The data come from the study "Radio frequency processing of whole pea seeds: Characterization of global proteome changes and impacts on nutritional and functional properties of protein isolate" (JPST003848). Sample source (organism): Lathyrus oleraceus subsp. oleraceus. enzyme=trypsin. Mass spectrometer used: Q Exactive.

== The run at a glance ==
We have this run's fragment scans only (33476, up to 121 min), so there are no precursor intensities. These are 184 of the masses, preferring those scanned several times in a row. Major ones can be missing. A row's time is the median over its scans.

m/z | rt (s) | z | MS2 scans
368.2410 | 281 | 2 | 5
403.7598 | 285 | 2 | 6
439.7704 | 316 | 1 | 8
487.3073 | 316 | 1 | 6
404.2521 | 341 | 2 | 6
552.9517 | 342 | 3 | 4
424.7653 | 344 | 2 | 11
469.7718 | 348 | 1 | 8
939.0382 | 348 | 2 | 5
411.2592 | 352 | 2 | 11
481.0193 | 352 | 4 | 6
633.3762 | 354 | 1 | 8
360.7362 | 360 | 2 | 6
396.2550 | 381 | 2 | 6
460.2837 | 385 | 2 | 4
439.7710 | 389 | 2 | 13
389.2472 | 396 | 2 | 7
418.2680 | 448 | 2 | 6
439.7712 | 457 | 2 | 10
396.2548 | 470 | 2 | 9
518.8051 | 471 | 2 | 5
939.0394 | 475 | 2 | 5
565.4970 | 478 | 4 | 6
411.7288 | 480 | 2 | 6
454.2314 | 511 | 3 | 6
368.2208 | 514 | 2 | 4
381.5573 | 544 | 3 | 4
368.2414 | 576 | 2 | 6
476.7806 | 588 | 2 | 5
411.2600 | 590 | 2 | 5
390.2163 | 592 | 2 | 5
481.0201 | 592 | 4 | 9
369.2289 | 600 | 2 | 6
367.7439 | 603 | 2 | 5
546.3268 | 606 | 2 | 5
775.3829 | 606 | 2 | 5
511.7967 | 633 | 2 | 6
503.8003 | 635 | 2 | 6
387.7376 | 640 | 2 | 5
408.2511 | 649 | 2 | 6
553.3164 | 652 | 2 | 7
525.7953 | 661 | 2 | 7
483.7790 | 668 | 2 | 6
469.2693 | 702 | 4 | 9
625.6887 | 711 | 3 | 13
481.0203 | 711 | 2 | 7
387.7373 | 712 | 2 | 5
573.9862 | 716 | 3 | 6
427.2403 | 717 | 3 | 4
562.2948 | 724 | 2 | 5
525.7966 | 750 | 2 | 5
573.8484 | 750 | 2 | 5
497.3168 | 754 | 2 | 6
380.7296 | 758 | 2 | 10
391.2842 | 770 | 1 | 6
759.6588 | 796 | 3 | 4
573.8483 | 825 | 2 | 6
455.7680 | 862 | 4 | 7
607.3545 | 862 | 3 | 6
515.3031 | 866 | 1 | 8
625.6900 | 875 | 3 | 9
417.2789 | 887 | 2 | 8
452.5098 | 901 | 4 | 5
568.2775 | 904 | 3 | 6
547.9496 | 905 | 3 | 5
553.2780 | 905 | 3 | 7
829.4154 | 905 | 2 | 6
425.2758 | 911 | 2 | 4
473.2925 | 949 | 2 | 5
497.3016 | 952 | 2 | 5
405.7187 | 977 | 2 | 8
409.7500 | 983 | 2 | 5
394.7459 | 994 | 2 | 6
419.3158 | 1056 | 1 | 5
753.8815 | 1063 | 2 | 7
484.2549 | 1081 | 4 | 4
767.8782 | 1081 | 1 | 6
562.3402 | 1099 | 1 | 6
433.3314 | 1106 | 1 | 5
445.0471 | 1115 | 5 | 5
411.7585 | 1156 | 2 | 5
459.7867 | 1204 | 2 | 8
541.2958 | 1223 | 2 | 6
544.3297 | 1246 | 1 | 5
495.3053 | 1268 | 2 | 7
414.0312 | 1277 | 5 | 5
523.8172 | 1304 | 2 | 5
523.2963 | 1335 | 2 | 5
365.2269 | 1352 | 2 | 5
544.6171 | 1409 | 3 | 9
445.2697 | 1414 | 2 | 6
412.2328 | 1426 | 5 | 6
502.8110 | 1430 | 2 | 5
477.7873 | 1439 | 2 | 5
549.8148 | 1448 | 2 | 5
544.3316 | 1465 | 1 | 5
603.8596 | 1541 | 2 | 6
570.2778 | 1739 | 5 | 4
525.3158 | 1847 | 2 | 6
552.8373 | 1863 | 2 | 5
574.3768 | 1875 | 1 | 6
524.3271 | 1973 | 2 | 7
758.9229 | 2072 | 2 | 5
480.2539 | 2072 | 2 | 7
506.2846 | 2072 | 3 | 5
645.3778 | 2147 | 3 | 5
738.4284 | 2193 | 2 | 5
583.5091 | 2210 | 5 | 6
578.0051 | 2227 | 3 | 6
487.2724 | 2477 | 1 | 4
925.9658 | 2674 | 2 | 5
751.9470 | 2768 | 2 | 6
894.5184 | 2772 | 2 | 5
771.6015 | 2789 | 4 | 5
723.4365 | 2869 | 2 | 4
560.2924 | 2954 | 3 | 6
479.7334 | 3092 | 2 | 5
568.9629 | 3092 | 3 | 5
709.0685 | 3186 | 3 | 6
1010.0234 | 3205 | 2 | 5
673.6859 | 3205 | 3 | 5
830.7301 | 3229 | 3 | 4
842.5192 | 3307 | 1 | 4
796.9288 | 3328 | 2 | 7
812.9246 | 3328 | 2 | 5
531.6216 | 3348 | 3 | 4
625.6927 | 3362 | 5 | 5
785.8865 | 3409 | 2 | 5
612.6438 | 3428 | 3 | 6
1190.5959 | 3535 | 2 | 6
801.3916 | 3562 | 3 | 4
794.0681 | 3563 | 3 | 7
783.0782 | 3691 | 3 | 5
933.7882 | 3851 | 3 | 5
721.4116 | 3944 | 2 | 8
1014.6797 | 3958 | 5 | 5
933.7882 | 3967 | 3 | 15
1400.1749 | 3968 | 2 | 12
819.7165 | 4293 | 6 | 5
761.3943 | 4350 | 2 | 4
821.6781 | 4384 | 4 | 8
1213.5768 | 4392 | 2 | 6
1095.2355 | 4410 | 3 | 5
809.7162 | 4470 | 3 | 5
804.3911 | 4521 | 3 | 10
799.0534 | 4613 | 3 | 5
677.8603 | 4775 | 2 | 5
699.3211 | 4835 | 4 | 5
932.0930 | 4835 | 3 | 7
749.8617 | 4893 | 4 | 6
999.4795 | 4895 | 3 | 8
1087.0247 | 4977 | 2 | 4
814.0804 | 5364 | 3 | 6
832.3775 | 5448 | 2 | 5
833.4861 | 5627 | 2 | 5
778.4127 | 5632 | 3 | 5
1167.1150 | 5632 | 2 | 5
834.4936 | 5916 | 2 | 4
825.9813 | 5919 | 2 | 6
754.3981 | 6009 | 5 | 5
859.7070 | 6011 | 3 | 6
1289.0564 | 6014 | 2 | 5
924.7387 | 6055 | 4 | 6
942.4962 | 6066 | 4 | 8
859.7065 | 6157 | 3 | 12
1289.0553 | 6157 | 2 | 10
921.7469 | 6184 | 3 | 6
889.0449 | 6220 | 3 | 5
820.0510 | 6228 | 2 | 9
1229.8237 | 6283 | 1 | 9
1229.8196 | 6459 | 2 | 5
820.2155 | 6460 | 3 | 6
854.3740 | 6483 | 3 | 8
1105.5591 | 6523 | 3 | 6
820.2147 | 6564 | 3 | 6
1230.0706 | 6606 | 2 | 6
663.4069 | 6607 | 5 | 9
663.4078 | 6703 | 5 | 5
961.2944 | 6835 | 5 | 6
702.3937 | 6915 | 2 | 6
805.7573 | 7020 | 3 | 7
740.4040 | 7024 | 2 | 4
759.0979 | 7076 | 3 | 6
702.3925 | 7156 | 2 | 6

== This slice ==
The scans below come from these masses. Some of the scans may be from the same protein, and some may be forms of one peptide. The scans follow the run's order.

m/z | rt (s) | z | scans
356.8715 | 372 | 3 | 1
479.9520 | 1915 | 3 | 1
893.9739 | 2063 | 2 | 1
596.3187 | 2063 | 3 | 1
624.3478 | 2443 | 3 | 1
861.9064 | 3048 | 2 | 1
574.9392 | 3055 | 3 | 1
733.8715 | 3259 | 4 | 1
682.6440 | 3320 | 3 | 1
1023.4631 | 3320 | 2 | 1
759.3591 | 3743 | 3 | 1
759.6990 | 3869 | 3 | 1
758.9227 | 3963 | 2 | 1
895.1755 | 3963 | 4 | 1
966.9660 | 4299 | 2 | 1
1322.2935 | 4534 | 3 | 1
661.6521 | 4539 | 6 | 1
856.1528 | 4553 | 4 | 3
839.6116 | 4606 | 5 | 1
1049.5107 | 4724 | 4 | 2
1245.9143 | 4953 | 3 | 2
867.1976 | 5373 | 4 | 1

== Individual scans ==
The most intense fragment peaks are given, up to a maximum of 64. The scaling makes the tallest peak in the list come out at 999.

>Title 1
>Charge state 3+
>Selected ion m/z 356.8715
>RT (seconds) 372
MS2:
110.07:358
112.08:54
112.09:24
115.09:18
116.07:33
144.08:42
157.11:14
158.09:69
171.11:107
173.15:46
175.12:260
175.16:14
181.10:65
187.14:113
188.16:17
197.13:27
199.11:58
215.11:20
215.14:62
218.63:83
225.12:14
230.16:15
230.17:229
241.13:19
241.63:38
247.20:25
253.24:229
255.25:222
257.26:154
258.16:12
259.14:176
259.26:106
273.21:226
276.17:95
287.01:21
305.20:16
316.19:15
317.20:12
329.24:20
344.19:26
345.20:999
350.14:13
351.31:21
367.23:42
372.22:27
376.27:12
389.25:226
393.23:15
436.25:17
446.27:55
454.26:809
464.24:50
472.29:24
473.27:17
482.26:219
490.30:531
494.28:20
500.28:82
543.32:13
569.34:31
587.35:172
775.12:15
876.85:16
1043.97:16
Peak annotations: {"y1 +R": 175.12, "y2 +T": 276.17, "y3 +I": 389.25, "y4 +T": 490.30, "y5 +P": 587.35, "b1 +[+229.1629]-D": 345.20, "b2 +H": 482.26, "b2^2": 241.63, "y1-H2O": 157.11, "y1-NH3": 158.09, "y2-H2O": 258.16, "y2-NH3": 259.14, "y3-NH3": 372.22, "y4-H2O": 472.29, "y4-NH3": 473.27, "y5-H2O": 569.34, "b2-H2O": 464.24, "a1": 317.20, "a2": 454.26, "PT-CO internal": 171.11, "PT-H2O internal": 181.10, "TI-CO internal": 187.14, "TI-H2O internal": 197.13, "PT internal": 199.11, "TI internal": 215.14, "TIT internal": 316.19, "imm H": 110.07, "imm R-NH3": 112.09, "cleaved tag": 230.17}
Candidate: [+229.1629]-DHPTITR, probability 0.99

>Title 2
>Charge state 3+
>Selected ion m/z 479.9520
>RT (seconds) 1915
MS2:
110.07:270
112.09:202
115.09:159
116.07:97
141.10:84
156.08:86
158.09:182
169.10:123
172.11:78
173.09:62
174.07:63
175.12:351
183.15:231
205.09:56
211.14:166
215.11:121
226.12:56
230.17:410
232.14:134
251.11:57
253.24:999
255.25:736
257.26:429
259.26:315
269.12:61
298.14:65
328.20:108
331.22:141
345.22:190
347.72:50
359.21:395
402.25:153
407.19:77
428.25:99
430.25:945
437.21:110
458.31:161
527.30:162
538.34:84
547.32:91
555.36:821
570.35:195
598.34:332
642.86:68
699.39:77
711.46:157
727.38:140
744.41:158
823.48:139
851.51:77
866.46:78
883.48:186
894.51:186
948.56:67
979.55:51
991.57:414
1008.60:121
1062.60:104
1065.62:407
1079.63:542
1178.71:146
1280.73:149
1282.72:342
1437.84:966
Peak annotations: {"y1 +R": 175.12, "y2 +G": 232.14, "y3 +L": 345.22, "y4 +I": 458.31, "y5 +P": 555.36, "y6 +R": 711.46, "y9 +PAE": 1008.60, "y10 +A": 1079.63, "b1 +[+229.1629]-E": 359.21, "b2 +A": 430.25, "b3 +P": 527.30, "b4 +A": 598.34, "b5 +E": 727.38, "b6 +R": 883.48, "b8^2 +PI": 547.32, "y1-NH3": 158.09, "y2-NH3": 215.11, "y3-NH3": 328.20, "y5-NH3": 538.34, "y6-NH3^2": 347.72, "y7-NH3": 823.48, "y8-NH3": 894.51, "y9-NH3": 991.57, "y10-NH3": 1062.60, "b6-NH3": 866.46, "a1": 331.22, "a2": 402.25, "a4": 570.35, "a5": 699.39, "precursor": 1437.84, "AP-CO internal": 141.10, "AP internal": 169.10, "PI-CO internal": 183.15, "PI internal": 211.14, "PAE internal": 298.14, "imm R-NH3": 112.09, "cleaved tag": 230.17}
Candidate: [+229.1629]-EAPAERPILGR, probability 0.99

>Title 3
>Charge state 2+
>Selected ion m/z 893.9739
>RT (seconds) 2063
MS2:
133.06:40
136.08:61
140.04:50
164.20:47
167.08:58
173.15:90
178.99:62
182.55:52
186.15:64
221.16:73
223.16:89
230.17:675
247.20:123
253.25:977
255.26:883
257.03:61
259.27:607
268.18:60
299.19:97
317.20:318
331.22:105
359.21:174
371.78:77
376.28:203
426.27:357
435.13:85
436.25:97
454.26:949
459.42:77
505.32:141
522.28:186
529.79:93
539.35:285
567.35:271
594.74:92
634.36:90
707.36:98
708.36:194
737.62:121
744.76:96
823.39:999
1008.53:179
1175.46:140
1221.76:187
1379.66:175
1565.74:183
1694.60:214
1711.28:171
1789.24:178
Peak annotations: {"y1 +K[+229.1629]": 376.28, "y2 +E": 505.32, "y3 +E": 634.36, "b1 +[+229.1629]-S": 317.20, "b2 +H": 454.26, "b3 +I": 567.35, "b2-H2O": 436.25, "a2": 426.27, "a3": 539.35, "imm Y": 136.08, "cleaved tag": 230.17}
Candidate: [+229.1629]-SHIPDGPGYEEK[+229.1629], probability 0.99

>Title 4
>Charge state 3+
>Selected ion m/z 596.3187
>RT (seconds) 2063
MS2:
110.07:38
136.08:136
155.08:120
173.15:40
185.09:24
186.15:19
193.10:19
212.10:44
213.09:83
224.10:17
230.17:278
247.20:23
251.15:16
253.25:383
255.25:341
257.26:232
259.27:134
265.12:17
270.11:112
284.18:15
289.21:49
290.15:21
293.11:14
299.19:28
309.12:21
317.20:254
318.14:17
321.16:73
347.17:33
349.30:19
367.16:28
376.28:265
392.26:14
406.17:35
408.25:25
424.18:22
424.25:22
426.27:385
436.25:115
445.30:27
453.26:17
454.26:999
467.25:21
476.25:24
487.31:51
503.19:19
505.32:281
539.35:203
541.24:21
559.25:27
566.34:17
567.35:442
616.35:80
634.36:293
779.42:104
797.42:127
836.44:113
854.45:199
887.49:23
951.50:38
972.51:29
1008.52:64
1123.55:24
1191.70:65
The same neutral mass as scan 3, at another charge and at about the same time. Shared peaks include that scan's b1, b2, b3, y1, y2 and y3.
Peak annotations: {"y1 +K[+229.1629]": 376.28, "y2 +E": 505.32, "y3 +E": 634.36, "y4 +Y": 797.42, "y5 +G": 854.45, "y6 +P": 951.50, "y6^2": 476.25, "y7 +G": 1008.52, "y8 +D": 1123.55, "b1 +[+229.1629]-S": 317.20, "b2 +H": 454.26, "b3 +I": 567.35, "b3^2": 284.18, "b5 +PD": 779.42, "b6 +G": 836.44, "b7^2 +P": 467.25, "y2-H2O": 487.31, "y3-H2O": 616.35, "b2-H2O": 436.25, "b8-H2O": 972.51, "a1": 289.21, "a2": 426.27, "a3": 539.35, "GP internal": 155.08, "PD-CO internal": 185.09, "GPG internal": 212.10, "PD internal": 213.09, "HI internal": 251.15, "YE-CO internal": 265.12, "PDG internal": 270.11, "YE internal": 293.11, "PGY internal": 318.14, "PDGP internal": 367.16, "PDGPG internal": 424.18, "imm H": 110.07, "imm Y": 136.08, "cleaved tag": 230.17}
Candidate: [+229.1629]-SHIPDGPGYEEK[+229.1629], probability 0.99

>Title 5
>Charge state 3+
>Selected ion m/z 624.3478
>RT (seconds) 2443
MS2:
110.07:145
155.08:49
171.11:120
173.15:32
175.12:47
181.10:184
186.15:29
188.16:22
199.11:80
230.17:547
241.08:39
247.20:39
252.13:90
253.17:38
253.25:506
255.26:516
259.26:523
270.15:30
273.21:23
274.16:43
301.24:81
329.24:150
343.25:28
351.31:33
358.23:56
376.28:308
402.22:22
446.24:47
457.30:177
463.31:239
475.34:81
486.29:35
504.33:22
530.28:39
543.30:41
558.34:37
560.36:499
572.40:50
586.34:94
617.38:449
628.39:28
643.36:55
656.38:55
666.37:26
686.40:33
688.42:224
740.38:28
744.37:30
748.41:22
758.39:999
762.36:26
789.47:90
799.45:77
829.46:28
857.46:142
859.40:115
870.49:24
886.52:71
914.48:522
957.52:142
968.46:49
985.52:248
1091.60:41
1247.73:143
Peak annotations: {"y1 +K[+229.1629]": 376.28, "y2 +S": 463.31, "y3 +P": 560.36, "y4 +G": 617.38, "y5 +A": 688.42, "y6 +T": 789.47, "y7 +P": 886.52, "b1 +[+229.1629]-V": 329.24, "b2 +Q": 457.30, "b3 +E": 586.34, "b4 +G": 643.36, "b5 +D": 758.39, "b6 +V": 857.46, "b7 +G": 914.48, "b8 +A": 985.52, "b5-H2O": 740.38, "a1": 301.24, "a3": 558.34, "a6": 829.46, "a8": 957.52, "GP internal": 155.08, "PT-CO internal": 171.11, "PT-H2O internal": 181.10, "PT internal": 199.11, "APT-H2O internal": 252.13, "APT internal": 270.15, "cleaved tag": 230.17}
Candidate: [+229.1629]-VQEGDVGAPTAGPSK[+229.1629], probability 0.99

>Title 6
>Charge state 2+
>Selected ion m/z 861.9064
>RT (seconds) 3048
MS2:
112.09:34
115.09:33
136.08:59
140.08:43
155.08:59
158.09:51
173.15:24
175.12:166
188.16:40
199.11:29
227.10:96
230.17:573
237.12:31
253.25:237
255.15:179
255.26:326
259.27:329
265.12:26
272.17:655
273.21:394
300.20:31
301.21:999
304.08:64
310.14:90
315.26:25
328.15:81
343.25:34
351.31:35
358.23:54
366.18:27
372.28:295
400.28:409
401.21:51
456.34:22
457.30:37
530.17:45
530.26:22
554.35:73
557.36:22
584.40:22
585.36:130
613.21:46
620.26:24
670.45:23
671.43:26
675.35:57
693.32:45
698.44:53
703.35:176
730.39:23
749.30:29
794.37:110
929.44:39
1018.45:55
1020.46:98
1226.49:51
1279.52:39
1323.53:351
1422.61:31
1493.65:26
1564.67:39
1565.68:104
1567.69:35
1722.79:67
Peak annotations: {"y1 +R": 175.12, "y2 +P": 272.17, "y3 +E": 401.21, "y4 +E": 530.26, "y5 +Y": 693.32, "y6 +T": 794.37, "y8 +PE": 1020.46, "y10 +GC[+45.9877]": 1226.49, "y11 +P": 1323.53, "y12 +V": 1422.61, "b1 +[+229.1629]-A": 301.21, "b2 +V": 400.28, "b4 +PG": 554.35, "b5 +C[+45.9877]": 703.35, "b7 +PE": 929.44, "y1-NH3": 158.09, "y2-NH3": 255.15, "a1": 273.21, "a2": 372.28, "a5": 675.35, "PG internal": 155.08, "PE-CO internal": 199.11, "PE internal": 227.10, "TY-CO internal": 237.12, "TY internal": 265.12, "PGC[+45.9877] internal": 304.08, "PET-H2O internal": 310.14, "PET internal": 328.15, "PGC[+45.9877]PE internal": 530.17, "PETYE internal": 620.26, "PETYEE internal": 749.30, "imm R-NH3": 112.09, "imm Y": 136.08, "cleaved tag": 230.17}
Candidate: [+229.1629]-AVPGC[+45.9877]PETYEEPR, probability 0.90

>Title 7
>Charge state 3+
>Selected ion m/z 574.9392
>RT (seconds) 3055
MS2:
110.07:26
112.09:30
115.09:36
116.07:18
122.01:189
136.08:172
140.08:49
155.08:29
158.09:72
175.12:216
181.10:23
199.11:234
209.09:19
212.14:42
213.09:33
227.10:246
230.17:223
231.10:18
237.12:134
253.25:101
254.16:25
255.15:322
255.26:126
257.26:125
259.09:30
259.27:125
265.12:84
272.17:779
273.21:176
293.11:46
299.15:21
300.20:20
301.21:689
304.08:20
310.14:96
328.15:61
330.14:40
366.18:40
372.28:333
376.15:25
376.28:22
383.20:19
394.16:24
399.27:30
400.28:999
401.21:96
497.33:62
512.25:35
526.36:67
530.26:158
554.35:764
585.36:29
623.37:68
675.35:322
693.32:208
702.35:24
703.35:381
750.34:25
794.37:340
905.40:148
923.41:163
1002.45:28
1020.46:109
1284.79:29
Same neutral mass as scan 6, at another charge and at about the same time. The peaks in common include scan 6's b5, y1, y2, y3, y4, y5, y6 and y8.
Peak annotations: {"y1 +R": 175.12, "y2 +P": 272.17, "y3 +E": 401.21, "y4 +E": 530.26, "y5 +Y": 693.32, "y6 +T": 794.37, "y7 +E": 923.41, "y8 +P": 1020.46, "b1 +[+229.1629]-A": 301.21, "b2 +V": 400.28, "b3 +P": 497.33, "b4 +G": 554.35, "b5 +C[+45.9877]": 703.35, "y1-NH3": 158.09, "y2-H2O": 254.16, "y2-NH3": 255.15, "y3-H2O": 383.20, "y4-H2O": 512.25, "y7-H2O": 905.40, "y8-H2O": 1002.45, "a1": 273.21, "a2": 372.28, "a4": 526.36, "a5": 675.35, "PG internal": 155.08, "PE-CO internal": 199.11, "PE-H2O internal": 209.09, "ET-H2O internal": 213.09, "PE internal": 227.10, "ET internal": 231.10, "TY-CO internal": 237.12, "EE internal": 259.09, "TY internal": 265.12, "YE internal": 293.11, "PGC[+45.9877] internal": 304.08, "PET-H2O internal": 310.14, "PET internal": 328.15, "ETY-H2O internal": 376.15, "ETY internal": 394.16, "imm R-NH3": 112.09, "imm Y": 136.08, "cleaved tag": 230.17}
Candidate: [+229.1629]-AVPGC[+45.9877]PETYEEPR, probability 0.90

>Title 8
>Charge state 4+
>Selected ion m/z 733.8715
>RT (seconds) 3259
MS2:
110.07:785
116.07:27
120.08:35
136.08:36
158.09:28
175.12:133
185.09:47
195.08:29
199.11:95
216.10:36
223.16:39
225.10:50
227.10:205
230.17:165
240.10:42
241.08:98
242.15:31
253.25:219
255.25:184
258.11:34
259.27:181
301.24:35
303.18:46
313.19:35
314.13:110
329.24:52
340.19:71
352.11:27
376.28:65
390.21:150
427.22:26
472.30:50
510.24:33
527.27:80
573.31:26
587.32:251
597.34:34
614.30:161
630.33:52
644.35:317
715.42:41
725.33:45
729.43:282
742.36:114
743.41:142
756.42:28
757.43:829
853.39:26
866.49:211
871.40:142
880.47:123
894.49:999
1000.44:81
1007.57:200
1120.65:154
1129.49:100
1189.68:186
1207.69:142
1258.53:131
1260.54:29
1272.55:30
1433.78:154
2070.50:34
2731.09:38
Peak annotations: {"y1 +R": 175.12, "y2 +Q": 303.18, "y3 +S": 390.21, "y4 +H": 527.27, "y5 +S": 614.30, "y6 +Q": 742.36, "y7 +E": 871.40, "y8 +E": 1000.44, "y9 +E": 1129.49, "y10 +E": 1258.53, "b1 +[+229.1629]-V": 329.24, "b2 +E[+14.0157]": 472.30, "b3 +D": 587.32, "b4 +G": 644.35, "b5 +L": 757.43, "b6 +H": 894.49, "b7 +I": 1007.57, "b8 +I": 1120.65, "b9 +S": 1207.69, "b11 +PE": 1433.78, "y1-NH3": 158.09, "y4-NH3": 510.24, "y6-NH3": 725.33, "y7-H2O": 853.39, "b9-H2O": 1189.68, "a1": 301.24, "a5": 729.43, "a6": 866.49, "SP internal": 185.09, "PE-CO internal": 199.11, "QS internal": 216.10, "SH internal": 225.10, "PE internal": 227.10, "QE-H2O internal": 240.10, "LQ internal": 242.15, "QE internal": 258.11, "SPE internal": 314.13, "PEL internal": 340.19, "imm H": 110.07, "cleaved tag": 230.17}
Candidate: [+229.1629]-VE[+14.0157]DGLHIISPELQEEEEQSHSQR, probability 0.85; else none of these, probability 0.15

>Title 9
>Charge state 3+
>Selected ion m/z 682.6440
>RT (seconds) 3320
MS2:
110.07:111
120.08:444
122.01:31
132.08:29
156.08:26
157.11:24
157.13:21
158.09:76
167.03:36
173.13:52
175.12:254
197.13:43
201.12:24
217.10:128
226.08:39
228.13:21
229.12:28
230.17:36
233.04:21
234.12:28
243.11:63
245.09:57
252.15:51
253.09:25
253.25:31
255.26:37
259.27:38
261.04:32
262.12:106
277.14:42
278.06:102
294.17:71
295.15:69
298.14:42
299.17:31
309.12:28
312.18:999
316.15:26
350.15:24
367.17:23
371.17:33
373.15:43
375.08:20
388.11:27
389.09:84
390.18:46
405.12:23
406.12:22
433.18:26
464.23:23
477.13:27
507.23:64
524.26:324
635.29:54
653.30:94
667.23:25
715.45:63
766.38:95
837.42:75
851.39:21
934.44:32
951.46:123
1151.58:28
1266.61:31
Peak annotations: {"y1 +R": 175.12, "y2 +H": 312.18, "y4 +PD": 524.26, "y5 +E": 653.30, "y6 +L": 766.38, "y7 +A": 837.42, "y8 +N": 951.46, "y10 +SI": 1151.58, "y11 +D": 1266.61, "b2 +FN": 262.12, "b3 +Q": 390.18, "b5 +C[+45.9877]Q": 667.23, "y1-H2O": 157.11, "y1-NH3": 158.09, "y2-H2O": 294.17, "y2-NH3": 295.15, "y4-NH3": 507.23, "y5-H2O": 635.29, "y8-NH3": 934.44, "b2-NH3": 245.09, "b3-NH3": 373.15, "a2": 234.12, "SI-CO internal": 173.13, "SI internal": 201.12, "IN internal": 228.13, "LD internal": 229.12, "NQ internal": 243.11, "DH internal": 253.09, "QC[+45.9877] internal": 278.06, "LDS-H2O internal": 298.14, "INA internal": 299.17, "LDS internal": 316.15, "PDH internal": 350.15, "QC[+45.9877]Q internal": 406.12, "imm H": 110.07, "imm F": 120.08}
Candidate: FNQC[+45.9877]QLDSINALEPDHR, probability 0.90

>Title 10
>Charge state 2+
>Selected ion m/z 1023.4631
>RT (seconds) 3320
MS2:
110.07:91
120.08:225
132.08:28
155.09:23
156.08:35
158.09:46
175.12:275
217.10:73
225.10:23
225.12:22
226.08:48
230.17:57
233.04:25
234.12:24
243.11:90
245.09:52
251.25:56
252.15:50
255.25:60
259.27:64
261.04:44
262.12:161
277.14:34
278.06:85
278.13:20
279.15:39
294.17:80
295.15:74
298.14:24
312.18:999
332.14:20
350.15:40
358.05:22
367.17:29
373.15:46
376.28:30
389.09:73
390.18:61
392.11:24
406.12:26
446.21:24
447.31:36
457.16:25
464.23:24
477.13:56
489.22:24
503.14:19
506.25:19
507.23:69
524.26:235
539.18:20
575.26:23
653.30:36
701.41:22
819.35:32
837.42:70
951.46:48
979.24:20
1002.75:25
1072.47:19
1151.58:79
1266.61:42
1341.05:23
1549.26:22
The same neutral mass as scan 9, in a different charge state and at about the same time. Recurring here: that scan's y1, y2, y4, y5, y7, y8, y10 and y11.
Peak annotations: {"y1 +R": 175.12, "y2 +H": 312.18, "y4 +PD": 524.26, "y5 +E": 653.30, "y7 +AL": 837.42, "y8 +N": 951.46, "y10 +SI": 1151.58, "y11 +D": 1266.61, "b2 +FN": 262.12, "b3 +Q": 390.18, "b4 +C[+45.9877]": 539.18, "y1-NH3": 158.09, "y2-H2O": 294.17, "y2-NH3": 295.15, "y4-H2O": 506.25, "y4-NH3": 507.23, "b2-NH3": 245.09, "b3-NH3": 373.15, "a2": 234.12, "NQ internal": 243.11, "QC[+45.9877] internal": 278.06, "PDH internal": 350.15, "NQC[+45.9877] internal": 392.11, "QC[+45.9877]Q internal": 406.12, "imm H": 110.07, "imm F": 120.08}
Candidate: FNQC[+45.9877]QLDSINALEPDHR, probability 0.90

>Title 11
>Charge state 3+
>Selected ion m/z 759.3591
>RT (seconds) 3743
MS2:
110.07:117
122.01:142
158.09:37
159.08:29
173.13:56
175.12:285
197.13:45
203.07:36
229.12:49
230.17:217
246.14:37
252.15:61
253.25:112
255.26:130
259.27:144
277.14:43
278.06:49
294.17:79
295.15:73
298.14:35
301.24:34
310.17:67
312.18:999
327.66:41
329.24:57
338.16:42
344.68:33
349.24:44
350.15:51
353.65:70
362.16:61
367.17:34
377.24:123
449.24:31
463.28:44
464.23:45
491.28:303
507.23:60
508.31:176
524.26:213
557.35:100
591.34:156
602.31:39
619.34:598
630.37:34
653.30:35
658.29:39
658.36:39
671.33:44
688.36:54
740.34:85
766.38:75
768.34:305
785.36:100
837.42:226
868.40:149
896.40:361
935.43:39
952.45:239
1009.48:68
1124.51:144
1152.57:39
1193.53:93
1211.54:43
Relative to scan 10, this peptide measures about 230.14 Da heavier. Recurring here: scan 10's y1, y2, y4, y5 and y7.
Peak annotations: {"y1 +R": 175.12, "y2 +H": 312.18, "y4 +PD": 524.26, "y5 +E": 653.30, "y6 +L": 766.38, "y7 +A": 837.42, "y8 +N[+0.9840]": 952.45, "y10 +SI": 1152.57, "b1 +[+229.1629]-F": 377.24, "b2 +N": 491.28, "b3 +Q": 619.34, "b4 +C[+45.9877]": 768.34, "b5 +Q": 896.40, "b6 +L": 1009.48, "b7 +D": 1124.51, "b8 +S": 1211.54, "y1-NH3": 158.09, "y2-H2O": 294.17, "y2-NH3": 295.15, "y4-NH3": 507.23, "y8-NH3": 935.43, "b3-NH3": 602.31, "b8-H2O": 1193.53, "a1": 349.24, "a2": 463.28, "a3": 591.34, "a4": 740.34, "a5": 868.40, "DS internal": 203.07, "LD internal": 229.12, "QC[+45.9877] internal": 278.06, "PDH internal": 350.15, "imm H": 110.07, "cleaved tag": 230.17}
Candidate: [+229.1629]-FNQC[+45.9877]QLDSIN[+0.9840]ALEPDHR, probability 0.90

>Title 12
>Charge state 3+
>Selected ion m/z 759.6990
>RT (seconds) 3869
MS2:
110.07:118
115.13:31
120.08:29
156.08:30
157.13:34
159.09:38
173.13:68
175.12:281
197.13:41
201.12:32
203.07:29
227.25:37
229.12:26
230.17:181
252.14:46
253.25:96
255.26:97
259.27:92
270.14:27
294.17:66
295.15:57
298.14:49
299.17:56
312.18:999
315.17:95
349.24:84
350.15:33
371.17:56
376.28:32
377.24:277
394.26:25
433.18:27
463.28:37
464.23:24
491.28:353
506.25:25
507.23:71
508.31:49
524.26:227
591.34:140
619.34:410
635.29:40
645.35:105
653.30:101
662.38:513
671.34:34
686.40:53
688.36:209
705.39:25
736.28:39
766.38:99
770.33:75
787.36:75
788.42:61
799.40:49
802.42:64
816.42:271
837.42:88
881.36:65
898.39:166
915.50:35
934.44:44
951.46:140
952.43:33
Peak annotations: {"y1 +R": 175.12, "y2 +H": 312.18, "y4 +PD": 524.26, "y5 +E": 653.30, "y6 +L": 766.38, "y7 +A": 837.42, "y8 +N": 951.46, "b1 +[+229.1629]-F": 377.24, "b2 +N": 491.28, "b3 +Q": 619.34, "b4 +C[+47.9847]": 770.33, "b5 +Q": 898.39, "y2-H2O": 294.17, "y2-NH3": 295.15, "y4-H2O": 506.25, "y4-NH3": 507.23, "y5-H2O": 635.29, "y8-NH3": 934.44, "b5-NH3": 881.36, "a1": 349.24, "a2": 463.28, "a3": 591.34, "SI-CO internal": 173.13, "SI internal": 201.12, "DS internal": 203.07, "LD internal": 229.12, "INA internal": 299.17, "SIN internal": 315.17, "PDH internal": 350.15, "imm H": 110.07, "imm F": 120.08, "cleaved tag": 230.17}
Candidate: [+229.1629]-FNQC[+47.9847]QLDSINALEPDHR, probability 0.40; else none of these, probability 0.60

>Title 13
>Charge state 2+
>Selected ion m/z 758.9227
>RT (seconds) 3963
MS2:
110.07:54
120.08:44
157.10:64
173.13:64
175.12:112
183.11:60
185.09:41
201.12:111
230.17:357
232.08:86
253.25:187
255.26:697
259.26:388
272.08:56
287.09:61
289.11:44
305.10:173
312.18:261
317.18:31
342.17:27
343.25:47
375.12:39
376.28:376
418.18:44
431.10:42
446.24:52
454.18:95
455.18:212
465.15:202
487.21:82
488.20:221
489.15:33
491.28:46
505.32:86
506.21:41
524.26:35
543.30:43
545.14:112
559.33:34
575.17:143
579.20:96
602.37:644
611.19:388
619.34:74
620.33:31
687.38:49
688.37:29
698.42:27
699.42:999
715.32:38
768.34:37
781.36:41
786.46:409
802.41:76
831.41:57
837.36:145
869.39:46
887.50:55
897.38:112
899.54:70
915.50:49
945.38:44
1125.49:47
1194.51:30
Peak annotations: -
Candidate: no confident match

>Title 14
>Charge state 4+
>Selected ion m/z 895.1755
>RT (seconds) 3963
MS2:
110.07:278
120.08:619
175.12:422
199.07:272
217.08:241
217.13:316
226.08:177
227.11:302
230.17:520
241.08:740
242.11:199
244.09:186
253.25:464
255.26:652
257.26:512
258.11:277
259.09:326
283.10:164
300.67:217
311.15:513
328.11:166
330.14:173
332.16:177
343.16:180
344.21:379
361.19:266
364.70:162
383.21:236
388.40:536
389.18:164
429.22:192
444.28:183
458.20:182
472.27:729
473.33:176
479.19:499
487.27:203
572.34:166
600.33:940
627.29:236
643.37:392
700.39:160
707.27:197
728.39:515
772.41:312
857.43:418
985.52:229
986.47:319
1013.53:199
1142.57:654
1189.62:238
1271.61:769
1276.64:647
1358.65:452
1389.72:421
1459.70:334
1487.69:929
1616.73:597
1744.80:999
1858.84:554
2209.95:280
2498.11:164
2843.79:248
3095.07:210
Peak annotations: {"y2 +AH": 227.11, "y4 +FL": 487.27, "b7": 1013.53, "b8 +E": 1142.57, "b9 +E": 1271.61, "b10 +S": 1358.65, "b11 +E": 1487.69, "b12 +E": 1616.73, "b13 +Q": 1744.80, "b14 +N": 1858.84, "a11": 1459.70, "NVE internal": 343.16, "FNV internal": 361.19, "imm H": 110.07, "imm F": 120.08, "cleaved tag": 230.17}
Candidate: [+229.1629]-RGGQQQEEESEEQNEGNSVLSGFNVEFLAH, probability 0.90

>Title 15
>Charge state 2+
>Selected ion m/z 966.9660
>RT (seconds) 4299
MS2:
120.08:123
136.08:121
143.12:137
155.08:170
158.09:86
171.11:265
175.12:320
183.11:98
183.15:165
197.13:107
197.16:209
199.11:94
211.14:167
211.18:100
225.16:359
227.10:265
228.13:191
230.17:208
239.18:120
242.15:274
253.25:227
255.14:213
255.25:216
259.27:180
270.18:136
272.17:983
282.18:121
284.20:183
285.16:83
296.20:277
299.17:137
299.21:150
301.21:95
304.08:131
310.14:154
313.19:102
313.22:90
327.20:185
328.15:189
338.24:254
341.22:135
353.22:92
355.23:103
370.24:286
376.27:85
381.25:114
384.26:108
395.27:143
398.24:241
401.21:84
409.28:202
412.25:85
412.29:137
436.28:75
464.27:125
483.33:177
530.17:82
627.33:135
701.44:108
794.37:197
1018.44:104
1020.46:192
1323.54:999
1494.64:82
Against scan 6, this peptide measures about 210.12 Da heavier. Shared peaks include that scan's y1, y2, y3, y6, y8 and y11.
Peak annotations: {"y1 +R": 175.12, "y2 +P": 272.17, "y3 +E": 401.21, "y6 +TYE": 794.37, "y8 +PE": 1020.46, "y11 +PGC[+45.9877]": 1323.54, "b3 +GVL": 270.18, "b4 +G": 327.20, "y1-NH3": 158.09, "y2-NH3": 255.14, "a4": 299.21, "GLA internal": 242.15, "LGL internal": 284.20, "PGC[+45.9877] internal": 304.08, "PET-H2O internal": 310.14, "PET internal": 328.15, "GLAV internal": 341.22, "LGLA internal": 355.23, "LAVP internal": 381.25, "PGC[+45.9877]PE internal": 530.17, "imm Y": 136.08}
Candidate: GVLGLAVPGC[+45.9877]PETYEEPR, probability 0.90

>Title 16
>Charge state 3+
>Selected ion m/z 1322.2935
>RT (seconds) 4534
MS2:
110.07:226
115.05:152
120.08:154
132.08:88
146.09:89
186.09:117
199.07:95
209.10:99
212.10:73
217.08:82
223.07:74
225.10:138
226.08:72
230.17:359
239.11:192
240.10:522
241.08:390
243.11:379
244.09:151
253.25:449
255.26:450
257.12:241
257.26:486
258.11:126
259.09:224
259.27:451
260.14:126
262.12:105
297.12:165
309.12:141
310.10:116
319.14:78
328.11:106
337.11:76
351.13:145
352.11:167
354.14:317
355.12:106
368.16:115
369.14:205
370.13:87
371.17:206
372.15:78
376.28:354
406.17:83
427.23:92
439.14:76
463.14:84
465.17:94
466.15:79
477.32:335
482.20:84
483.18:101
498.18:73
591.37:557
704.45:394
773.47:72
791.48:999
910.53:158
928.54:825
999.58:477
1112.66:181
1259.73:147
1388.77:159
Peak annotations: {"y1 +K[+229.1629]": 376.28, "y2 +T": 477.32, "y3 +N": 591.37, "y4 +L": 704.45, "y5 +S": 791.48, "y6 +H": 928.54, "y7 +A": 999.58, "y8 +L": 1112.66, "y9 +F": 1259.73, "y10 +E": 1388.77, "b2 +GG": 115.05, "b3 +Q": 243.11, "b4 +Q": 371.17, "y5-H2O": 773.47, "y6-H2O": 910.53, "b3-H2O": 225.10, "b3-NH3": 226.08, "b4-NH3": 354.14, "b5-NH3": 482.20, "GQ internal": 186.09, "ES-H2O internal": 199.07, "AH internal": 209.10, "ES internal": 217.08, "QE-H2O internal": 240.10, "EE-H2O internal": 241.08, "NE internal": 244.09, "QQ internal": 257.12, "QE internal": 258.11, "EE internal": 259.09, "FN internal": 262.12, "GFN internal": 319.14, "EQN internal": 372.15, "SGFN internal": 406.17, "imm H": 110.07, "imm F": 120.08, "cleaved tag": 230.17}
Candidate: GGQQQEEESEEQNEGNSVLSGFNVEFLAHSLNTK[+229.1629], probability 0.90

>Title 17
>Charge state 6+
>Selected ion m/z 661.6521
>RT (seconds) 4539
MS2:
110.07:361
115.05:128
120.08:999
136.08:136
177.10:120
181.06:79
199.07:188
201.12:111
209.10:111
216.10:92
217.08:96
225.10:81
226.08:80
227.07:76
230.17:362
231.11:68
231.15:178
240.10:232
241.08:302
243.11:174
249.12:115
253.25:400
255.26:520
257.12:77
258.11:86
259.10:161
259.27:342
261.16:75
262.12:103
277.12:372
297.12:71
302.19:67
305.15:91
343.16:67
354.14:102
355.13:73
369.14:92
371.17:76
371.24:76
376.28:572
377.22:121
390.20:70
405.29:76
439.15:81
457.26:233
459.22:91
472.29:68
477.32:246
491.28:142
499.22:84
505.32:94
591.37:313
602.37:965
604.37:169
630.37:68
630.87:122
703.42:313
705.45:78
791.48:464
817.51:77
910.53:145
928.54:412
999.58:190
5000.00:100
The same neutral mass as scan 16, at another charge and at about the same time. Shared peaks include scan 16's b3, b4, y1, y2, y3, y5, y6 and y7.
Peak annotations: {"y1 +K[+229.1629]": 376.28, "y2 +T": 477.32, "y3 +N": 591.37, "y5 +SL": 791.48, "y6 +H": 928.54, "y7 +A": 999.58, "y9^2 +FL": 630.37, "b2 +GG": 115.05, "b3 +Q": 243.11, "b4 +Q": 371.17, "b5 +Q": 499.22, "y6-H2O": 910.53, "y7-H2O^2": 491.28, "b3-H2O": 225.10, "b3-NH3": 226.08, "b4-NH3": 354.14, "NVE internal": 343.16, "EFL internal": 390.20, "imm H": 110.07, "imm F": 120.08, "cleaved tag": 230.17}
Candidate: GGQQQEEESEEQNEGNSVLSGFNVEFLAHSLNTK[+229.1629], probability 0.90

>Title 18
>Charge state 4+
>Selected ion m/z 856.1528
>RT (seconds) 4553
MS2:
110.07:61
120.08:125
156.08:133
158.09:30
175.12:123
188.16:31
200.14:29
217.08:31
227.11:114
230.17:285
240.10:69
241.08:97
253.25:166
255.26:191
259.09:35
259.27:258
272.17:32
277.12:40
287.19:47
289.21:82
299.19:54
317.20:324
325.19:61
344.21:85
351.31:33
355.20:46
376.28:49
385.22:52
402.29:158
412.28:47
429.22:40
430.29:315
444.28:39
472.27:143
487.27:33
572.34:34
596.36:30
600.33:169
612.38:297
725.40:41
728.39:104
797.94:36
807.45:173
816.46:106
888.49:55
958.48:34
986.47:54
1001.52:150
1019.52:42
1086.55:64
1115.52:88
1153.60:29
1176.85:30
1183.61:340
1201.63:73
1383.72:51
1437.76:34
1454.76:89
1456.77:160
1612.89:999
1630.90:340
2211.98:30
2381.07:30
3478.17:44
Compared with scan 14, the neutral mass is about 156.09 Da lighter. The peaks in common include scan 14's y2 and y4. Shifted by that mass: scan 14's b8 to 986.47 (b7 here), b9 to 1115.52 (b8 here).
Peak annotations: {"y1 +H": 156.08, "y2 +A": 227.11, "y4 +FL": 487.27, "b1 +[+229.1629]-G": 287.19, "b2 +G": 344.21, "b3 +Q": 472.27, "b4 +Q": 600.33, "b5 +Q": 728.39, "b7 +EE": 986.47, "b8 +E": 1115.52, "y8-H2O": 958.48, "a3": 444.28, "a4": 572.34, "imm H": 110.07, "imm F": 120.08, "cleaved tag": 230.17}
Candidate: [+229.1629]-GGQQQEEESEEQNEGNSVLSGFNVEFLAH, probability 0.90

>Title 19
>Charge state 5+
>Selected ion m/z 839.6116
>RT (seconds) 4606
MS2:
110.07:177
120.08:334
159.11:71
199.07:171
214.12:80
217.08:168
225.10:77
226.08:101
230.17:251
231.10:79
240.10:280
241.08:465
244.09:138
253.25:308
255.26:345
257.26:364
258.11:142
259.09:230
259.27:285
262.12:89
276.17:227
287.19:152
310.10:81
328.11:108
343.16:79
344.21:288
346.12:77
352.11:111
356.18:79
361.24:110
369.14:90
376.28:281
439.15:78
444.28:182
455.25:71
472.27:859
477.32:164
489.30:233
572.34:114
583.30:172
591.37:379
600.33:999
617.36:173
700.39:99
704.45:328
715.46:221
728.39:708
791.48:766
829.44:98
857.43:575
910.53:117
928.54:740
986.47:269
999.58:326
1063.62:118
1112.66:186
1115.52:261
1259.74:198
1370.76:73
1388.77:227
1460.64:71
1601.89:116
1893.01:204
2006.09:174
Against scan 17, the neutral mass is about 229.15 Da heavier. The peaks in common include that scan's y1, y2, y3, y5, y6 and y7. Moved by the same mass: scan 17's b2 to 344.21, b3 to 472.27, b4 to 600.33, b5 to 728.39.
Peak annotations: {"y1 +K[+229.1629]": 376.28, "y2 +T": 477.32, "y3 +N": 591.37, "y4 +L": 704.45, "y5 +S": 791.48, "y6 +H": 928.54, "y7 +A": 999.58, "y8 +L": 1112.66, "y9 +F": 1259.74, "y10 +E": 1388.77, "y12 +NV": 1601.89, "y15 +SGF": 1893.01, "y16 +L": 2006.09, "b1 +[+229.1629]-G": 287.19, "b2 +G": 344.21, "b3 +Q": 472.27, "b4 +Q": 600.33, "b5 +Q": 728.39, "b6 +E": 857.43, "b7 +E": 986.47, "b8 +E": 1115.52, "b11 +SEE": 1460.64, "y6-H2O": 910.53, "y10-H2O": 1370.76, "b3-NH3": 455.25, "b4-NH3": 583.30, "a3": 444.28, "a4": 572.34, "a5": 700.39, "a6": 829.44, "ES-H2O internal": 199.07, "NV internal": 214.12, "ES internal": 217.08, "HS internal": 225.10, "NE-H2O internal": 226.08, "EE-CO internal": 231.10, "QE-H2O internal": 240.10, "EE-H2O internal": 241.08, "NE internal": 244.09, "QE internal": 258.11, "EE internal": 259.09, "FN internal": 262.12, "EES-H2O internal": 328.11, "NVE internal": 343.16, "EES internal": 346.12, "imm H": 110.07, "imm F": 120.08, "cleaved tag": 230.17}
Candidate: [+229.1629]-GGQQQEEESEEQNEGNSVLSGFNVEFLAHSLNTK[+229.1629], probability 0.99

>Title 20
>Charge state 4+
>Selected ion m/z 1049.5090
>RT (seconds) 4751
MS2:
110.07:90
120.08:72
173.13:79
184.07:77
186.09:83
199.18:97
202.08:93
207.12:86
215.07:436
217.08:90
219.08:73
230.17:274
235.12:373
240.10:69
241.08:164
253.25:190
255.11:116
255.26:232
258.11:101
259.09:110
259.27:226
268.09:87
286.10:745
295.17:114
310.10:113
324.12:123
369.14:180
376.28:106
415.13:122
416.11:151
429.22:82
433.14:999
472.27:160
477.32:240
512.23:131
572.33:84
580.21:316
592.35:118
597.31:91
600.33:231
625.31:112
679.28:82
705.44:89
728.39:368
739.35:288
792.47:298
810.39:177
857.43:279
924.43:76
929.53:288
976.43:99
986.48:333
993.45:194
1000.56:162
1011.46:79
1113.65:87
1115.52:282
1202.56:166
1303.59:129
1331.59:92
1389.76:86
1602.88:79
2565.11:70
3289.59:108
Compared with scan 19, this peptide measures about 0.99 Da heavier. Recurring here: scan 19's b3, b4, b5, b6, b7, b8, y1 and y2. Moved by the same mass: that scan's y3 to 592.35, y4 to 705.44, y5 to 792.47, y6 to 929.53, y7 to 1000.56.
Peak annotations: {"y1 +K[+229.1629]": 376.28, "y2 +T": 477.32, "y3 +N[+0.9840]": 592.35, "y4 +L": 705.44, "y5 +S": 792.47, "y6 +H": 929.53, "y7 +A": 1000.56, "y8 +L": 1113.65, "y10 +EF": 1389.76, "y12 +NV": 1602.88, "b3 +[+229.1629]-GGQ": 472.27, "b4 +Q": 600.33, "b5 +Q": 728.39, "b6 +E": 857.43, "b7 +E": 986.48, "b8 +E": 1115.52, "b9 +S": 1202.56, "b10 +E": 1331.59, "a4": 572.33, "a10": 1303.59, "imm H": 110.07, "imm F": 120.08, "cleaved tag": 230.17}
Candidate: [+229.1629]-GGQQQEEESEEQNEGNSVLSGFNVEFLAHSLN[+0.9840]TK[+229.1629], probability 0.99

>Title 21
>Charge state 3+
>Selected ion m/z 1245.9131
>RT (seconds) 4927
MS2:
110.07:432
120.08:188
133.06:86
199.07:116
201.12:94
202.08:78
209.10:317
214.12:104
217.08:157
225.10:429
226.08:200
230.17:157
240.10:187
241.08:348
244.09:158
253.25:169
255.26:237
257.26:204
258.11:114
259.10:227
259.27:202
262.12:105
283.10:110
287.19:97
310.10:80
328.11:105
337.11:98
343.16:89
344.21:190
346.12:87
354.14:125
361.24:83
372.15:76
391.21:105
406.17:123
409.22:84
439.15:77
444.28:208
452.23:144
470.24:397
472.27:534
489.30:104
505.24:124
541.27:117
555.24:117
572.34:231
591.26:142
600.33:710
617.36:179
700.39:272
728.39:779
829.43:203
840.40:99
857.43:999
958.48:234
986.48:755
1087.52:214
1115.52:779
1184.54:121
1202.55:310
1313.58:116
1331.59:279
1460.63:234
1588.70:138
Against scan 18, the neutral mass is about 314.14 Da heavier. Shared peaks include scan 18's b1, b2, b3, b4, b5, b7 and b8.
Peak annotations: {"y1 +N": 133.06, "y4 +HSL": 470.24, "y5 +A": 541.27, "b1 +[+229.1629]-G": 287.19, "b2 +G": 344.21, "b3 +Q": 472.27, "b4 +Q": 600.33, "b5 +Q": 728.39, "b6 +E": 857.43, "b7 +E": 986.48, "b8 +E": 1115.52, "b9 +S": 1202.55, "b10 +E": 1331.59, "b11 +E": 1460.63, "b12 +Q": 1588.70, "y4-H2O": 452.23, "b6-NH3": 840.40, "b9-H2O": 1184.54, "b10-H2O": 1313.58, "a3": 444.28, "a4": 572.34, "a5": 700.39, "a6": 829.43, "a7": 958.48, "a8": 1087.52, "ES-H2O internal": 199.07, "LS internal": 201.12, "NS internal": 202.08, "AH internal": 209.10, "NV internal": 214.12, "ES internal": 217.08, "HS internal": 225.10, "NE-H2O internal": 226.08, "QE-H2O internal": 240.10, "NE internal": 244.09, "QE internal": 258.11, "FN internal": 262.12, "EES-H2O internal": 328.11, "NVE internal": 343.16, "EES internal": 346.12, "EQN-H2O internal": 354.14, "EQN internal": 372.15, "SGFN internal": 406.17, "LAHS internal": 409.22, "imm H": 110.07, "imm F": 120.08, "cleaved tag": 230.17}
Candidate: [+229.1629]-GGQQQEEESEEQNEGNSVLSGFNVEFLAHSLN, probability 0.90

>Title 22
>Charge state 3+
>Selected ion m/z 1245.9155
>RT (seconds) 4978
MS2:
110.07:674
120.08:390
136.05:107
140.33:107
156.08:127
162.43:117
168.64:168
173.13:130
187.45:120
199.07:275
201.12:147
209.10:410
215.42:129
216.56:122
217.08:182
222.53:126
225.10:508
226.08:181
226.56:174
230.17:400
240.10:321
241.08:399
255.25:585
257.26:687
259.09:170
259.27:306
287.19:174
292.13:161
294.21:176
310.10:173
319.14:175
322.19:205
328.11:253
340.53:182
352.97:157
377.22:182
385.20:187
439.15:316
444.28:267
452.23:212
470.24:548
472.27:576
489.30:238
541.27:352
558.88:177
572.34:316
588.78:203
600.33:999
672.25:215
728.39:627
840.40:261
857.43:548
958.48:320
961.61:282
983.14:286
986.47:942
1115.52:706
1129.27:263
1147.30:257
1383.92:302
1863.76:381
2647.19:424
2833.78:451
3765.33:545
The same precursor as scan 21. Recurring here: scan 21's b3, b4, b5, b6, b7, b8, y4 and y5.
Peak annotations: {"y4": 470.24, "y5 +A": 541.27, "b1 +[+229.1629]-G": 287.19, "b3 +GQ": 472.27, "b4 +Q": 600.33, "b5 +Q": 728.39, "b6 +E": 857.43, "b7 +E": 986.47, "b8 +E": 1115.52, "y4-H2O": 452.23, "b6-NH3": 840.40, "a3": 444.28, "a4": 572.34, "a7": 958.48, "SGF internal": 292.13, "GFN internal": 319.14, "LAH internal": 322.19, "imm H": 110.07, "imm F": 120.08, "cleaved tag": 230.17}
Candidate: [+229.1629]-GGQQQEEESEEQNEGNSVLSGFNVEFLAHSLN, probability 0.90

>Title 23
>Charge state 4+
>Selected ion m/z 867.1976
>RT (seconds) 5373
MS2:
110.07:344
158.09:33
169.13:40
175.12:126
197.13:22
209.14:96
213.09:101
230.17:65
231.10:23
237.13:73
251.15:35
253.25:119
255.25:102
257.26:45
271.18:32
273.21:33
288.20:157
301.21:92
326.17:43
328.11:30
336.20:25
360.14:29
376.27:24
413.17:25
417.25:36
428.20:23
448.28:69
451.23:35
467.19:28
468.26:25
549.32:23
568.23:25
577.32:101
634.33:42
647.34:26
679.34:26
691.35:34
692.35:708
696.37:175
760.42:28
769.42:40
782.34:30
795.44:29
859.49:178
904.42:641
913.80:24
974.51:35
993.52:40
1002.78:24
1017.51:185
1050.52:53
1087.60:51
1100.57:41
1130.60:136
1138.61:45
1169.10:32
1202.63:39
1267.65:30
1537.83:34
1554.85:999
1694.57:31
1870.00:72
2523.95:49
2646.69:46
Peak annotations: {"y1 +R": 175.12, "y2 +L": 288.20, "y3 +E": 417.25, "y5 +TE": 647.34, "y6 +I": 760.42, "y7 +V": 859.49, "y8 +D": 974.51, "y9 +L": 1087.60, "y10 +D": 1202.63, "y13 +PVR": 1554.85, "y16 +TVD": 1870.00, "y18^2 +DD": 1050.52, "b1 +[+229.1629]-A": 301.21, "b2 +F": 448.28, "b3 +E": 577.32, "b4 +D": 692.35, "b6 +PD": 904.42, "b7 +I": 1017.51, "b8 +I": 1130.60, "b9 +H": 1267.65, "b9^2": 634.33, "y1-NH3": 158.09, "y2-NH3": 271.18, "y13-NH3": 1537.83, "y13-NH3^2": 769.42, "a1": 273.21, "a3": 549.32, "PV-CO internal": 169.13, "PV internal": 197.13, "HV-CO internal": 209.14, "DP internal": 213.09, "TE internal": 231.10, "HV internal": 237.13, "IH internal": 251.15, "PDI internal": 326.17, "DPD internal": 328.11, "TEE internal": 360.14, "HVDD internal": 467.19, "DPVR internal": 468.26, "PVRDLD internal": 696.37, "imm H": 110.07, "cleaved tag": 230.17}
Candidate: [+229.1629]-AFEDPDIIHVDDTVDPVRDLDVITEELR, probability 0.99

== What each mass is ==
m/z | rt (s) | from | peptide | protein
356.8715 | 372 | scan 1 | [+229.1629]-DHPTITR | N-carbamoylputrescine amidase (A0A9D5BNQ5)
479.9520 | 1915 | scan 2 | [+229.1629]-EAPAERPILGR | Obg-like ATPase 1 (A0A9D5BN33)
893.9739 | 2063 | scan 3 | [+229.1629]-SHIPDGPGYEEK[+229.1629] | N-carbamoylputrescine amidase (A0A9D5BNQ5)
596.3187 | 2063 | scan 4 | [+229.1629]-SHIPDGPGYEEK[+229.1629] | N-carbamoylputrescine amidase (A0A9D5BNQ5)
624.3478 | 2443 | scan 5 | [+229.1629]-VQEGDVGAPTAGPSK[+229.1629] | UBX domain-containing protein (A0A9D5AS47)
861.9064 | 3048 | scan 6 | [+229.1629]-AVPGC[+45.9877]PETYEEPR | Cupin type-1 domain-containing protein (A0A9D4W9W0)
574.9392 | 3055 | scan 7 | [+229.1629]-AVPGC[+45.9877]PETYEEPR | Cupin type-1 domain-containing protein (A0A9D4W9W0)
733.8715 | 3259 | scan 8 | [+229.1629]-VE[+14.0157]DGLHIISPELQEEEEQSHSQR | Cupin type-1 domain-containing protein (A0A9D4W9W0)
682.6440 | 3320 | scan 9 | FNQC[+45.9877]QLDSINALEPDHR | Cupin type-1 domain-containing protein (A0A9D4W9W0)
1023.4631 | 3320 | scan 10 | FNQC[+45.9877]QLDSINALEPDHR | Cupin type-1 domain-containing protein (A0A9D4W9W0)
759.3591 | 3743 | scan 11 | [+229.1629]-FNQC[+45.9877]QLDSIN[+0.9840]ALEPDHR | Cupin type-1 domain-containing protein (A0A9D4W9W0)
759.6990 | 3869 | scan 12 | [+229.1629]-FNQC[+47.9847]QLDSINALEPDHR (only a guess) | Cupin type-1 domain-containing protein (A0A9D4W9W0), if the peptide is right
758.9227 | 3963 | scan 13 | not assigned | -
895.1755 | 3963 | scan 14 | [+229.1629]-RGGQQQEEESEEQNEGNSVLSGFNVEFLAH | Cupin type-1 domain-containing protein (A0A9D4W9W0)
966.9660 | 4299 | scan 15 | GVLGLAVPGC[+45.9877]PETYEEPR | Cupin type-1 domain-containing protein (A0A9D4W9W0)
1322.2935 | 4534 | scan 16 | GGQQQEEESEEQNEGNSVLSGFNVEFLAHSLNTK[+229.1629] | Cupin type-1 domain-containing protein (A0A9D4W9W0)
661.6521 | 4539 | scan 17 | GGQQQEEESEEQNEGNSVLSGFNVEFLAHSLNTK[+229.1629] | Cupin type-1 domain-containing protein (A0A9D4W9W0)
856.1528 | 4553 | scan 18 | [+229.1629]-GGQQQEEESEEQNEGNSVLSGFNVEFLAH | Cupin type-1 domain-containing protein (A0A9D4W9W0)
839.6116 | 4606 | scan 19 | [+229.1629]-GGQQQEEESEEQNEGNSVLSGFNVEFLAHSLNTK[+229.1629] | Cupin type-1 domain-containing protein (A0A9D4W9W0)
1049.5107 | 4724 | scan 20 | [+229.1629]-GGQQQEEESEEQNEGNSVLSGFNVEFLAHSLN[+0.9840]TK[+229.1629] | Cupin type-1 domain-containing protein (A0A9D4W9W0)
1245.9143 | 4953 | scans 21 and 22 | [+229.1629]-GGQQQEEESEEQNEGNSVLSGFNVEFLAHSLN | Cupin type-1 domain-containing protein (A0A9D4W9W0)
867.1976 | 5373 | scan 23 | [+229.1629]-AFEDPDIIHVDDTVDPVRDLDVITEELR | Obg-like ATPase 1 (A0A9D5BN33)

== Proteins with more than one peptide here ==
- Scans 1, 3 and 4: 2 peptides of N-carbamoylputrescine amidase (KIW84_014776, A0A9D5BNQ5). These scans cover residues 71-77 and 121-132 of its 299 residues.
- Scans 2 and 23: 2 peptides of Obg-like ATPase 1 (KIW84_014590, A0A9D5BN33). These scans cover residues 10-20 and 128-155 of its 394 residues.
- Scans 6, 7, 8, 9, 10, 11, 14, 15, 16, 17, 18, 19, 20, 21 and 22: 8 peptides of Cupin type-1 domain-containing protein (KIW84_063801, A0A9D4W9W0). These scans cover residues 30-46, 100-117, 214-248 and 268-290 of its 566 residues. Scan 12 may belong here too.